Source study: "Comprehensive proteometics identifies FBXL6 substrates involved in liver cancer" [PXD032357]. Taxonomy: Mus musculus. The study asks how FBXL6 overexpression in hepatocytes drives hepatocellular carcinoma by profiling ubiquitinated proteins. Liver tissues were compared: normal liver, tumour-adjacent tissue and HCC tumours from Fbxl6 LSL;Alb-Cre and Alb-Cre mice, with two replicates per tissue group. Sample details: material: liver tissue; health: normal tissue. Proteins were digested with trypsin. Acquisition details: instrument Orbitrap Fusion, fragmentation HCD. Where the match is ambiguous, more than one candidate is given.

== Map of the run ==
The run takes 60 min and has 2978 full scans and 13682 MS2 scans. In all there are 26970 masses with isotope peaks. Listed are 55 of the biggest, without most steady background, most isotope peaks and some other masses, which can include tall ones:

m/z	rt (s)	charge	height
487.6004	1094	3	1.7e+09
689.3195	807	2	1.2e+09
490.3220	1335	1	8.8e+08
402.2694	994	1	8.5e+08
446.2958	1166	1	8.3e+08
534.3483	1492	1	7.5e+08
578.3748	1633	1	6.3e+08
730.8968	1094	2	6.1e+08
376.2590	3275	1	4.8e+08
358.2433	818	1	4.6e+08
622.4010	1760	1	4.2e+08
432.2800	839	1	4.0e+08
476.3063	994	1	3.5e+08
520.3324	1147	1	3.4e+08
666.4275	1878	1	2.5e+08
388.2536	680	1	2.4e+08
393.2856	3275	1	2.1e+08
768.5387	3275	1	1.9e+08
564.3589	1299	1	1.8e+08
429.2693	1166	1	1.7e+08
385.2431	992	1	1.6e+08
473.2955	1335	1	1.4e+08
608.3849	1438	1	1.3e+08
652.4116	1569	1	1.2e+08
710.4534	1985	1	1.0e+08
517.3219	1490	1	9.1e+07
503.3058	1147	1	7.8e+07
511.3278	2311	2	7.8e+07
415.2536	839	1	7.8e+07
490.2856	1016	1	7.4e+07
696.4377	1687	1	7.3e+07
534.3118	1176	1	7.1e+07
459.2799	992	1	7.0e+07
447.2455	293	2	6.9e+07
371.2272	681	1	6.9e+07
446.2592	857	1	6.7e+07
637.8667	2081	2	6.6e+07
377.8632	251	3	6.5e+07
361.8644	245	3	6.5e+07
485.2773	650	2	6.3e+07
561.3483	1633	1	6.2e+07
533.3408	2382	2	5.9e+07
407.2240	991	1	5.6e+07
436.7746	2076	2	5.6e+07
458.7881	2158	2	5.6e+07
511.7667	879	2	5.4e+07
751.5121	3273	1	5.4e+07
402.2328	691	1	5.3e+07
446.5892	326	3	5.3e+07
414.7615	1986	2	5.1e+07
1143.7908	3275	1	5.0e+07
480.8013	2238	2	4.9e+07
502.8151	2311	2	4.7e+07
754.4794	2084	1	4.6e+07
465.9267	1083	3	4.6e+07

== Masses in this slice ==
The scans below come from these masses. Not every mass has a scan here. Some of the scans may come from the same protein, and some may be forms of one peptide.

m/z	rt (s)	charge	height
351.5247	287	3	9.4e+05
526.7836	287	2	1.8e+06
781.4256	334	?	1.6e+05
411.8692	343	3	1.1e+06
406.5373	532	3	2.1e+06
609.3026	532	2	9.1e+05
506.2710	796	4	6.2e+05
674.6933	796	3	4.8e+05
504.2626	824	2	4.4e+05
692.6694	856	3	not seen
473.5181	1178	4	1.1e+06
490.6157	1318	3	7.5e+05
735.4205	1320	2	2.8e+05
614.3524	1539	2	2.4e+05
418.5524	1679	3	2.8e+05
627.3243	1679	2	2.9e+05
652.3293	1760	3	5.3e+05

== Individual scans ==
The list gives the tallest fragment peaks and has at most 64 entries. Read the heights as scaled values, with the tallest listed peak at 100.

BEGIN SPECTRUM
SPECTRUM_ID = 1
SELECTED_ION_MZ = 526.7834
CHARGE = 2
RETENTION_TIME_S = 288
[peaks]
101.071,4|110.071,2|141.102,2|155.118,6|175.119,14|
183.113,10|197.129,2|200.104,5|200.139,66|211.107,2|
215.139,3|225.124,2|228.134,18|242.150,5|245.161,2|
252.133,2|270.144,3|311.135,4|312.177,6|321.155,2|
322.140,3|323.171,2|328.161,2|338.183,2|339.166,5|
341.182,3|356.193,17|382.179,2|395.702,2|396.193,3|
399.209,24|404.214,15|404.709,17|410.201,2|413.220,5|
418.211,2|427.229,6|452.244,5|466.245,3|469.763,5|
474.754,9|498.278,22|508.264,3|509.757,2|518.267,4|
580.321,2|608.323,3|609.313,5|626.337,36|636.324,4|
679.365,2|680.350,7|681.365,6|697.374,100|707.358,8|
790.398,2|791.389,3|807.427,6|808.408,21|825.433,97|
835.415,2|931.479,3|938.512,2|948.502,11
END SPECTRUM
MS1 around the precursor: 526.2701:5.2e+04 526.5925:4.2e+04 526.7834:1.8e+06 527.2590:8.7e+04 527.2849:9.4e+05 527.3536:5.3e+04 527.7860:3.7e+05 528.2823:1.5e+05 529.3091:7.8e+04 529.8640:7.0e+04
Putative IDs:
1. NLQAQVSHR (confident)
Fragment ions: 101.071 (imm Q) | 110.071 (imm H) | 175.119 (y1) | 200.104 (internal QA) | 200.139 (a2) | 211.107 (b2-NH3) | 228.134 (b2) | 242.150 (internal LQ) | 312.177 (y2) | 328.161 (internal QAQ) | 338.183 (b3-H2O) | 339.166 (b3-NH3) | 356.193 (b3) | 382.179 (y3-NH3) | 399.209 (y3) | 404.214 (y7-H2O 2+) | 404.709 (y7-NH3 2+) | 410.201 (b4-NH3) | 413.220 (y7 2+) | 427.229 (b4) | 469.763 (y8 2+) | 498.278 (y4) | 518.267 (precursor-NH3 2+) | 608.323 (y5-H2O) | 609.313 (y5-NH3) | 626.337 (y5) | 679.365 (y6-H2O) | 680.350 (y6-NH3) | 697.374 (y6) | 807.427 (y7-H2O) | 808.408 (y7-NH3) | 825.433 (y7) | 938.512 (y8)

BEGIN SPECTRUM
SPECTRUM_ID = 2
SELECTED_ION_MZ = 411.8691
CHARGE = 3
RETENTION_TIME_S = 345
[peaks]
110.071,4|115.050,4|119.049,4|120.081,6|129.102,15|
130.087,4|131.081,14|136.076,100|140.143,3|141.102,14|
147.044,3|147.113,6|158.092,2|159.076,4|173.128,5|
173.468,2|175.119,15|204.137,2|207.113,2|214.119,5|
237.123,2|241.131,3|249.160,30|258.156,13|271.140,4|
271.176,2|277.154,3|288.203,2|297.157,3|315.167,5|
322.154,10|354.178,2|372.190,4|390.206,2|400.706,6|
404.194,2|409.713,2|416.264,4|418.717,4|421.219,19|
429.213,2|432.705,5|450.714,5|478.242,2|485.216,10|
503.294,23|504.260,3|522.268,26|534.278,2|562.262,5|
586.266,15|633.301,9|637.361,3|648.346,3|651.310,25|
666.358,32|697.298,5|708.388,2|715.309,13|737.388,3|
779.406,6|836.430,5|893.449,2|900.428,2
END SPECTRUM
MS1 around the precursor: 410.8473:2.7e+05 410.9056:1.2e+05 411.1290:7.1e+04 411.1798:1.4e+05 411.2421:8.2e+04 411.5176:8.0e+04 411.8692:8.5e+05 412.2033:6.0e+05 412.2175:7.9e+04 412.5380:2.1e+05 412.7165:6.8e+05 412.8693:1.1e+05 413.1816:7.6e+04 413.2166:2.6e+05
Putative IDs:
1. YIK[GG]ETYM[Oxidation]R (confident)
Fragment ions: 136.076 (imm Y) | 158.092 (y1-NH3) | 175.119 (y1) | 249.160 (a2) | 258.156 (y2-CH4SO) | 277.154 (b2) | 322.154 (y2) | 421.219 (y3-CH4SO) | 485.216 (y3) | 522.268 (y4-CH4SO) | 586.266 (y4) | 651.310 (y5-CH4SO) | 697.298 (y5-H2O) | 715.309 (y5) | 893.449 (y6-CH4SO)

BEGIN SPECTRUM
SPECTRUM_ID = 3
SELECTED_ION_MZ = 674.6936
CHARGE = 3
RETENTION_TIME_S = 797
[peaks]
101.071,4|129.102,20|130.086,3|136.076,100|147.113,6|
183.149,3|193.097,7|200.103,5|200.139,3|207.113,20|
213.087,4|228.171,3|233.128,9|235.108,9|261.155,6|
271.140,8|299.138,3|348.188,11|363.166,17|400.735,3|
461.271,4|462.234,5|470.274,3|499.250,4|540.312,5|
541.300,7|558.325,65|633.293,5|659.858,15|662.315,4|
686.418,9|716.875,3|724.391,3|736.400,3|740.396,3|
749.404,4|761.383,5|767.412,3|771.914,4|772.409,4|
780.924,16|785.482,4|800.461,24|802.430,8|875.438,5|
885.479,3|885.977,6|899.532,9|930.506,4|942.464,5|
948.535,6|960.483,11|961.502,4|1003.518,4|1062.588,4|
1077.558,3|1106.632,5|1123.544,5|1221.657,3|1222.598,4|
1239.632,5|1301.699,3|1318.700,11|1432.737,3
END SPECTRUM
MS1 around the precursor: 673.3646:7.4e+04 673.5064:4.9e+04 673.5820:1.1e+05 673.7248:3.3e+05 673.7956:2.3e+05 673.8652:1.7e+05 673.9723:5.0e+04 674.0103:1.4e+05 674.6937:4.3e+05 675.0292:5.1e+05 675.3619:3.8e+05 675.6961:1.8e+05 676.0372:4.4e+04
Putative IDs:
1. YAQVKPDGTYVK[GG]PLSNK (confident)
Fragment ions: 101.071 (imm Q) | 129.102 (y1-H2O) | 130.086 (y1-NH3) | 136.076 (imm Y) | 147.113 (y1) | 200.103 (internal AQ) | 207.113 (a2) | 213.087 (internal PD) | 228.171 (internal VK) | 235.108 (b2) | 261.155 (y2) | 348.188 (y3) | 363.166 (b3) | 400.735 (y6 2+) | 461.271 (y4) | 462.234 (b4) | 540.312 (y5-H2O) | 541.300 (y5-NH3) | 558.325 (y5) | 716.875 (y12 2+) | 771.914 (y13-H2O 2+) | 772.409 (y13-H2O 2+ 13C) | 780.924 (y13 2+) | 800.461 (y6) | 885.479 (y15-H2O 2+) | 885.977 (y15-NH3 2+) | 899.532 (y7) | 942.464 (b9-H2O) | 960.483 (b9) | 1062.588 (y8) | 1123.544 (b10) | 1222.598 (b11) | 1432.737 (y12)

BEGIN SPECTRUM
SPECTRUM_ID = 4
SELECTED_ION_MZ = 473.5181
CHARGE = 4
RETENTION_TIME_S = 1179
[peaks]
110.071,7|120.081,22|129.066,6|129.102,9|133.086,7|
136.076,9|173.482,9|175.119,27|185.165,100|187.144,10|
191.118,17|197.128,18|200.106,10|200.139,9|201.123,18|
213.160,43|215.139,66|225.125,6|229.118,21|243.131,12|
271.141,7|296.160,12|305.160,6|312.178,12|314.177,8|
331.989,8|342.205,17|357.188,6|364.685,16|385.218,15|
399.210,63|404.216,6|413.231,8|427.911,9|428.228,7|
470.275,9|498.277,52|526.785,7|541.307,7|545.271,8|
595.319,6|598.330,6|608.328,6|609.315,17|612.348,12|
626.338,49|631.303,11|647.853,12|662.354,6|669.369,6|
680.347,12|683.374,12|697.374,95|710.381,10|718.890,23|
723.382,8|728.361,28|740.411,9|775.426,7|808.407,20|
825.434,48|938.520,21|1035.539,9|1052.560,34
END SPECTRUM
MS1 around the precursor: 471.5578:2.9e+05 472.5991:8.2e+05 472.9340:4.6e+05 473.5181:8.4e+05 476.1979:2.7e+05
Compared with scan 1, the neutral mass is about 838.49 Da heavier. Recurring here: scan 1's y1, y2, y3, y4, y5, y6, y7 and y8.
Putative IDs:
1. LVEIAAK[GG]NLQAQVSHR (confident)
Fragment ions: 110.071 (imm H) | 175.119 (y1) | 185.165 (a2) | 200.106 (y3 2+) | 201.123 (internal VE-CO) | 213.160 (b2) | 229.118 (internal VE) | 305.160 (y5-NH3 2+) | 312.178 (y2) | 342.205 (b3) | 357.188 (internal K[GG]N) | 385.218 (internal AAK[GG]) | 399.210 (y3) | 404.216 (y7-H2O 2+) | 428.228 (internal AK[GG]N) | 470.275 (internal K[GG]NL) | 498.277 (y4) | 526.785 (y9 2+) | 541.307 (internal AK[GG]NL) | 598.330 (internal K[GG]NLQ) | 608.328 (y5-H2O) | 609.315 (y5-NH3) | 626.338 (y5) | 647.853 (y10 2+) | 680.347 (y6-NH3) | 683.374 (y11 2+) | 697.374 (y6) | 710.381 (y12-NH3 2+) | 718.890 (y12 2+) | 775.426 (y13 2+) | 808.407 (y7-NH3) | 825.434 (y7) | 938.520 (y8) | 1035.539 (y9-NH3) | 1052.560 (y9)

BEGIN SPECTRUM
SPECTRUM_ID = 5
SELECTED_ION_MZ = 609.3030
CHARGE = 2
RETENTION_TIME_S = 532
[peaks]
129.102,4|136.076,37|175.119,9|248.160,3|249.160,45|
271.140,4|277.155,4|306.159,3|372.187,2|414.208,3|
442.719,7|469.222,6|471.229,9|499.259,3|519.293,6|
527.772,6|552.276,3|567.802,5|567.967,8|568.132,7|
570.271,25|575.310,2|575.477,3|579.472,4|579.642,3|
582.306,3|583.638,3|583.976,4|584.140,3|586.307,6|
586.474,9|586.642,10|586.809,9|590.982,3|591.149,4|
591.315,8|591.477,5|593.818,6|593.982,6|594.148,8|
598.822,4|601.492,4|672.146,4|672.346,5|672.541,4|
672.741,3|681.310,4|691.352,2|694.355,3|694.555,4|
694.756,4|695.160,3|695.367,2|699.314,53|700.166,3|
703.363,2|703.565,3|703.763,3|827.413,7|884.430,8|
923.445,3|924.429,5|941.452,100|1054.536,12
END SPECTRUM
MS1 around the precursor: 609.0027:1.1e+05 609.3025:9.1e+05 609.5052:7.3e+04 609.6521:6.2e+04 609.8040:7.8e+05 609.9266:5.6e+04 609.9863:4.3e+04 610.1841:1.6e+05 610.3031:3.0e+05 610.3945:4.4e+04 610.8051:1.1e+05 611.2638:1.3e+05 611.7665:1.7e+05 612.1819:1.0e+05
Compared with scan 2, this peptide measures about 15.99 Da lighter. Shared peaks include that scan's b2 and y1. Shifted by that mass: scan 2's y2 to 306.159, y3 to 469.222, y4 to 570.271, y5 to 699.314.
Putative IDs:
1. YIK[GG]ETYMR (confident)
Fragment ions: 136.076 (imm Y) | 175.119 (y1) | 249.160 (a2) | 277.155 (b2) | 306.159 (y2) | 372.187 (internal K[GG]E) | 469.222 (y3) | 471.229 (y6 2+) | 519.293 (b3) | 527.772 (y7 2+) | 570.271 (y4) | 699.314 (y5) | 923.445 (y6-H2O) | 924.429 (y6-NH3) | 941.452 (y6) | 1054.536 (y7)

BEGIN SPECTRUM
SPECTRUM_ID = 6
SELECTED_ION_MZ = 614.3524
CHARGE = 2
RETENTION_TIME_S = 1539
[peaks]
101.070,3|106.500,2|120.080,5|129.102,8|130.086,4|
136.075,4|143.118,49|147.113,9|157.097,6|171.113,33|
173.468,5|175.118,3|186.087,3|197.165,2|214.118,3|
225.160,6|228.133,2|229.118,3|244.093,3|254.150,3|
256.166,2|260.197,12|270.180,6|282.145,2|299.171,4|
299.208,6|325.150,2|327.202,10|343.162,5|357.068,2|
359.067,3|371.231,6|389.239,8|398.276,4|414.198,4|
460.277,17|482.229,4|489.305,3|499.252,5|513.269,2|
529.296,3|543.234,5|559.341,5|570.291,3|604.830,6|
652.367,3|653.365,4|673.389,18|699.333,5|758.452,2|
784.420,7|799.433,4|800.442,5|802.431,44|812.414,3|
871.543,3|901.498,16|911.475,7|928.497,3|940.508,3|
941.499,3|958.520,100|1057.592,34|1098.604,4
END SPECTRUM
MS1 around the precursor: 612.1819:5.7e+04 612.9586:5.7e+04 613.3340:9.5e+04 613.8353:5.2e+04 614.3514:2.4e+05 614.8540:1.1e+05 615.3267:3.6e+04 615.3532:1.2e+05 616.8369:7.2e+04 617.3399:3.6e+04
Putative IDs:
1. GIVGVENVAELK (confident)
Fragment ions: 129.102 (y1-H2O) | 130.086 (y1-NH3) | 143.118 (a2) | 147.113 (y1) | 157.097 (internal VG) | 171.113 (b2) | 214.118 (internal NV) | 229.118 (internal VE) | 244.093 (internal EN) | 256.166 (internal VGV) | 260.197 (y2) | 270.180 (b3) | 299.208 (a4) | 325.150 (internal VEN-H2O) | 327.202 (b4) | 343.162 (internal VEN) | 371.231 (y3-H2O) | 389.239 (y3) | 414.198 (internal ENVA) | 460.277 (y4) | 529.296 (y10 2+) | 559.341 (y5) | 673.389 (y6) | 784.420 (y7-H2O) | 802.431 (y7) | 901.498 (y8) | 940.508 (y9-H2O) | 941.499 (y9-NH3) | 958.520 (y9) | 1057.592 (y10)
Looks chimeric with: QGIQFYTQLK (2+), giving 186.087 (b2) | 299.171 (b3) | 489.305 (y4) | 652.367 (y5) | 799.433 (y6)

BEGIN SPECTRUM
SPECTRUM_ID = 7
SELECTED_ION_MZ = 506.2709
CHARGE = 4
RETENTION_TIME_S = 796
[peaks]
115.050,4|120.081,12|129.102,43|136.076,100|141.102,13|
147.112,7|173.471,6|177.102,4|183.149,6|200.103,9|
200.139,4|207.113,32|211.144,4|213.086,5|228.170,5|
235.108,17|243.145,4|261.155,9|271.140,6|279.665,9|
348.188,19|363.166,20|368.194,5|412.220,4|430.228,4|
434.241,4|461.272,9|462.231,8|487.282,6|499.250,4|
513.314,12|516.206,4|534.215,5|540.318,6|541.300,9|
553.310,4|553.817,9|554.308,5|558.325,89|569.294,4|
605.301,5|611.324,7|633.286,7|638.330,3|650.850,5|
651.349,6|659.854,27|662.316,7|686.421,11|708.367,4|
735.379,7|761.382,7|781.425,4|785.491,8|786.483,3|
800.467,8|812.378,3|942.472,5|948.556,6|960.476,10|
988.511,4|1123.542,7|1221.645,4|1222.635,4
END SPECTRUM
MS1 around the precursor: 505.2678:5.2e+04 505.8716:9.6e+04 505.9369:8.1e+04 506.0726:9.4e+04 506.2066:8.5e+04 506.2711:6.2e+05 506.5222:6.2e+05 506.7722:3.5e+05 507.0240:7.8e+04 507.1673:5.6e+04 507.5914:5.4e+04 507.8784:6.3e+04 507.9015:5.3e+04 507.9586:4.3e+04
The same neutral mass as scan 3, in a different charge state and at about the same time. A modification may sit on another residue here, which would move the fragments between the two sites. Recurring here: that scan's b2, b3, b4, y1, y2, y3, y4 and y5.
Putative IDs:
1. YAQVK[GG]PDGTYVKPLSNK (confident)
Fragment ions: 129.102 (y1-H2O) | 136.076 (imm Y) | 147.112 (y1) | 183.149 (internal PL-CO) | 200.103 (internal AQ) | 207.113 (a2) | 211.144 (internal PL) | 213.086 (internal PD) | 228.170 (internal VK) | 235.108 (b2) | 243.145 (y2-H2O) | 261.155 (y2) | 279.665 (y5 2+) | 348.188 (y3) | 363.166 (b3) | 412.220 (internal PLSN) | 434.241 (a4) | 461.272 (y4) | 462.231 (b4) | 534.215 (internal PDGTY) | 540.318 (y5-H2O) | 541.300 (y5-NH3) | 553.817 (y10 2+) | 558.325 (y5) | 611.324 (y11 2+) | 633.286 (internal PDGTYV) | 650.850 (y12-H2O 2+) | 651.349 (y12-H2O 2+ 13C) | 659.854 (y12 2+) | 686.421 (y6) | 785.491 (y7) | 948.556 (y8) | 1221.645 (y11)

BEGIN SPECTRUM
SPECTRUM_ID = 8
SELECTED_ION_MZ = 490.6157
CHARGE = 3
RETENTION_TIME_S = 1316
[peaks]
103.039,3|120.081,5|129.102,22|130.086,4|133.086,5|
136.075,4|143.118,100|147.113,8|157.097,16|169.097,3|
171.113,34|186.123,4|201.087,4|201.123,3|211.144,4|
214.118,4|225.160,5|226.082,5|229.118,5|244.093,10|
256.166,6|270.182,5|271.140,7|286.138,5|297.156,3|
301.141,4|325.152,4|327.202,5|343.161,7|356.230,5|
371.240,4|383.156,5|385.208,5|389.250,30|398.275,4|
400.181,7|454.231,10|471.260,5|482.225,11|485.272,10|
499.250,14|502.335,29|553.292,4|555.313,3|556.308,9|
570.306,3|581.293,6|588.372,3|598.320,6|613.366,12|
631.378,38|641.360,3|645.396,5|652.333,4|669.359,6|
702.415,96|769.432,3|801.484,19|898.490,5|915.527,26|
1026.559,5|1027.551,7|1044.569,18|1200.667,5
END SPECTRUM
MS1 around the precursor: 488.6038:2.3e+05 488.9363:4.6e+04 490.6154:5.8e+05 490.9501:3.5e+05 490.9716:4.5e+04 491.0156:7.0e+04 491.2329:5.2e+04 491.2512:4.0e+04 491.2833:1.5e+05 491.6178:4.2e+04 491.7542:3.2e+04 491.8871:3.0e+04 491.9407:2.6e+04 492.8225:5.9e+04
Relative to scan 6, this peptide measures about 242.14 Da heavier. The peaks in common include that scan's b2, b3, b4 and y1. Moved by the same mass: that scan's y2 to 502.335 (y3 here), y3 to 631.378 (y4 here), y4 to 702.415 (y5 here), y5 to 801.484 (y6 here), y6 to 915.527 (y7 here).
Putative IDs:
1. GIVGVENVAELK[GG]K (confident)
Fragment ions: 129.102 (y1-H2O) | 130.086 (y1-NH3) | 143.118 (a2) | 147.113 (y1) | 157.097 (internal VG) | 171.113 (b2) | 186.123 (internal NV-CO) | 201.087 (internal AE) | 201.123 (internal VE-CO) | 214.118 (internal NV) | 226.082 (internal EN-H2O) | 229.118 (internal VE) | 244.093 (internal EN) | 256.166 (internal VGV) | 270.182 (b3) | 286.138 (internal GVE) | 325.152 (internal VEN-H2O) | 327.202 (b4) | 343.161 (internal VEN) | 356.230 (internal LK[GG]) | 371.240 (y2-H2O) | 385.208 (internal VGVE) | 389.250 (y2) | 400.181 (internal GVEN) | 485.272 (internal ELK[GG]) | 502.335 (y3) | 555.313 (b6) | 556.308 (internal AELK[GG]) | 613.366 (y4-H2O) | 631.378 (y4) | 641.360 (y11-H2O 2+) | 652.333 (b7-NH3) | 669.359 (b7) | 702.415 (y5) | 801.484 (y6) | 915.527 (y7) | 1026.559 (y8-H2O) | 1027.551 (y8-NH3) | 1044.569 (y8) | 1200.667 (y10)

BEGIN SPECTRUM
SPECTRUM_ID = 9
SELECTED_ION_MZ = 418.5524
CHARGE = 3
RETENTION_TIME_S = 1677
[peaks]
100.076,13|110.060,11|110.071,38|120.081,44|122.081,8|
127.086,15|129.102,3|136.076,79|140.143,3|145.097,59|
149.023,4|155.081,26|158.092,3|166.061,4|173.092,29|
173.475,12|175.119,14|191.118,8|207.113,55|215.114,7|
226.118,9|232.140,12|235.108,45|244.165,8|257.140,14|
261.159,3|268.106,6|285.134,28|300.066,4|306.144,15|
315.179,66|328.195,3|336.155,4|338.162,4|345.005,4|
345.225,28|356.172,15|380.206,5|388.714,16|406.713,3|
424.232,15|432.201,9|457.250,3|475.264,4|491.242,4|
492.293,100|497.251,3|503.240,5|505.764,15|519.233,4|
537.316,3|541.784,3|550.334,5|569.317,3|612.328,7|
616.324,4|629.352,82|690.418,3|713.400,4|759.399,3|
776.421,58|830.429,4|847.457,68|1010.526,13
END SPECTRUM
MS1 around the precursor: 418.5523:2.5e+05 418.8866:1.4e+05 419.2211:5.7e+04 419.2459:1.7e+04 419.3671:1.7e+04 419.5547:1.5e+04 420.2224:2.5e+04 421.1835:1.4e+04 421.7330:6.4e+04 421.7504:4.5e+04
Putative IDs:
1. ATAYAFHFLGR (confident)
Fragment ions: 110.071 (imm H) | 120.081 (imm F) | 136.076 (imm Y) | 145.097 (a2) | 155.081 (b2-H2O) | 158.092 (y1-NH3) | 173.092 (b2) | 175.119 (y1) | 207.113 (internal AY-CO) | 215.114 (y2-NH3) | 226.118 (b3-H2O) | 232.140 (y2) | 235.108 (internal AY) | 257.140 (internal FH-CO) | 261.159 (internal FL) | 285.134 (internal FH) | 306.144 (internal AYA) | 315.179 (y5 2+) | 328.195 (y3-NH3) | 336.155 (internal TAY) | 345.225 (y3) | 356.172 (internal AFH) | 388.714 (y6 2+) | 424.232 (y7 2+) | 432.201 (internal FHF) | 475.264 (y4-NH3) | 492.293 (y4) | 497.251 (y8-NH3 2+) | 503.240 (internal AFHF) | 505.764 (y8 2+) | 519.233 (internal YAFH) | 612.328 (y5-NH3) | 629.352 (y5) | 759.399 (y6-NH3) | 776.421 (y6) | 830.429 (y7-NH3) | 847.457 (y7) | 1010.526 (y8)

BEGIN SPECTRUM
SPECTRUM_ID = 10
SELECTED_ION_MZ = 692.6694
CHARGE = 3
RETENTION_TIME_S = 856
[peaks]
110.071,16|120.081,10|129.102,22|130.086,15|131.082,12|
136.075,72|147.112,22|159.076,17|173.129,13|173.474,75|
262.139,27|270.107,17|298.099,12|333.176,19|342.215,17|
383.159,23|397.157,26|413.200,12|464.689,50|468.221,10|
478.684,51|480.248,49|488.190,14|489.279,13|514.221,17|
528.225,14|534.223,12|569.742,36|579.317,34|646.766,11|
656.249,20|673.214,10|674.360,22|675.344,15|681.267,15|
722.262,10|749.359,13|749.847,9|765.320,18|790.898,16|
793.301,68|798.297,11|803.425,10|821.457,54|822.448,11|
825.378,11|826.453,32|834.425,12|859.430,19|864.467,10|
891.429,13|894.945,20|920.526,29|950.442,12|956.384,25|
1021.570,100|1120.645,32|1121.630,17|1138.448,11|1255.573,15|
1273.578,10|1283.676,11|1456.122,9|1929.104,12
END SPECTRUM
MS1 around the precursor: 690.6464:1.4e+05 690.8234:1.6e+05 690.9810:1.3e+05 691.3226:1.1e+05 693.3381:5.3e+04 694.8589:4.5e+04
Putative IDs:
1. ASEAHC[Carbamidomethyl]HYVTVK[GG]VFADK (confident)
Fragment ions: 110.071 (imm H) | 120.081 (imm F) | 129.102 (y1-H2O) | 130.086 (y1-NH3) | 131.082 (a2) | 136.075 (imm Y) | 147.112 (y1) | 159.076 (b2) | 262.139 (y2) | 270.107 (b3-H2O) | 298.099 (internal HC[Carbamidomethyl]) | 333.176 (y3) | 342.215 (internal VK[GG]) | 397.157 (b7 2+) | 478.684 (b8 2+) | 480.248 (y4) | 528.225 (b9 2+) | 569.742 (b10-H2O 2+) | 579.317 (y5) | 656.249 (b6) | 749.359 (b12 2+) | 790.898 (y12 2+) | 793.301 (b7) | 803.425 (y6-H2O) | 821.457 (y6) | 859.430 (y13 2+) | 894.945 (y14 2+) | 920.526 (y7) | 956.384 (b8) | 1021.570 (y8) | 1120.645 (y9) | 1255.573 (b11) | 1283.676 (y10)

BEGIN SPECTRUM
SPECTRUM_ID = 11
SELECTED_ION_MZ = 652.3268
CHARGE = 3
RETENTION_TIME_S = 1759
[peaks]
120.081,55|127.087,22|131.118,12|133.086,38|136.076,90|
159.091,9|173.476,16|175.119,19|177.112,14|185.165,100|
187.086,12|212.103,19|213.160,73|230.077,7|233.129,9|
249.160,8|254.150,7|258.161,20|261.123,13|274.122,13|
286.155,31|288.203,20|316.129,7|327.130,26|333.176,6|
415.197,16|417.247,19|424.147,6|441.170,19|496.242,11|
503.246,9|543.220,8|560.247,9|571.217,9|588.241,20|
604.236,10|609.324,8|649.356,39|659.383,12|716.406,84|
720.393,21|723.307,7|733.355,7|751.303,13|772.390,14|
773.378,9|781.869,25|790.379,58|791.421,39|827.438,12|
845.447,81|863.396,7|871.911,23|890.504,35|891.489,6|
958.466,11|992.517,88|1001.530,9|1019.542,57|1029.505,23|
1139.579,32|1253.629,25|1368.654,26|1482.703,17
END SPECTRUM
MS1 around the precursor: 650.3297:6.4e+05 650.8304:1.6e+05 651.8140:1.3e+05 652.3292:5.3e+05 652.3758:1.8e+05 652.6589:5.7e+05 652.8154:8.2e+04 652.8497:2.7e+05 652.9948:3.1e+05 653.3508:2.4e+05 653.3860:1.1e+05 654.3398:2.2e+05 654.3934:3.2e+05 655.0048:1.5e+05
Putative IDs:
1. VLYPNDNFFEGK[GG]ELR (confident)
Fragment ions: 120.081 (imm F) | 136.076 (imm Y) | 175.119 (y1) | 185.165 (a2) | 212.103 (internal PN) | 213.160 (b2) | 230.077 (internal ND) | 233.129 (internal YP-CO) | 261.123 (internal YP) | 288.203 (y2) | 327.130 (internal PND) | 417.247 (y3) | 441.170 (internal PNDN) | 588.241 (internal PNDNF) | 659.383 (y4) | 716.406 (y5) | 781.869 (y12-NH3 2+) | 790.379 (y12 2+) | 827.438 (y6-H2O) | 845.447 (y6) | 863.396 (y13-NH3 2+) | 871.911 (y13 2+) | 992.517 (y7) | 1139.579 (y8) | 1253.629 (y9) | 1368.654 (y10) | 1482.703 (y11)

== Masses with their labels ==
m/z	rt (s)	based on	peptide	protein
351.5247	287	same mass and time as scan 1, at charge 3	NLQAQVSHR	Acox1
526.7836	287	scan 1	NLQAQVSHR	Acox1
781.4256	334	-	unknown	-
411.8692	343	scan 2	YIK[GG]ETYM[Oxidation]R	Acox1
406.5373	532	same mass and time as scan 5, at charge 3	YIK[GG]ETYMR	Acox1
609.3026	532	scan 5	YIK[GG]ETYMR	Acox1
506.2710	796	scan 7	YAQVK[GG]PDGTYVKPLSNK	Acox1
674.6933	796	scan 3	YAQVKPDGTYVK[GG]PLSNK	Acox1
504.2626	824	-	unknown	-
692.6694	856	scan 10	ASEAHC[Carbamidomethyl]HYVTVK[GG]VFADK	Acox1
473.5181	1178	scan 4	LVEIAAK[GG]NLQAQVSHR	Acox1
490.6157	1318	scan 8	GIVGVENVAELK[GG]K	Pygl
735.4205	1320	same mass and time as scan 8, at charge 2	GIVGVENVAELK[GG]K	Pygl
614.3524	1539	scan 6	GIVGVENVAELK	Pygl
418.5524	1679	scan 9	ATAYAFHFLGR	Acox1
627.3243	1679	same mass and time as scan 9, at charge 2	ATAYAFHFLGR	Acox1
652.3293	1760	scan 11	VLYPNDNFFEGK[GG]ELR	Pygl (or a close relative)

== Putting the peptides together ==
- Scans 1, 2, 3, 4, 5, 7, 9 and 10: 6 peptides of Peroxisomal acyl-coenzyme A oxidase 1 (Acox1, Q9R0H0). These scans cover residues 256-272, 336-354, 494-509 and 526-542 of its 661 residues.
- Scans 6, 8 and 11: 3 peptides of Glycogen phosphorylase, liver form (Pygl, Q9ET01). These scans cover residues 18-30 and 279-293 of its 850 residues. 1 of the peptides could also come from a close relative.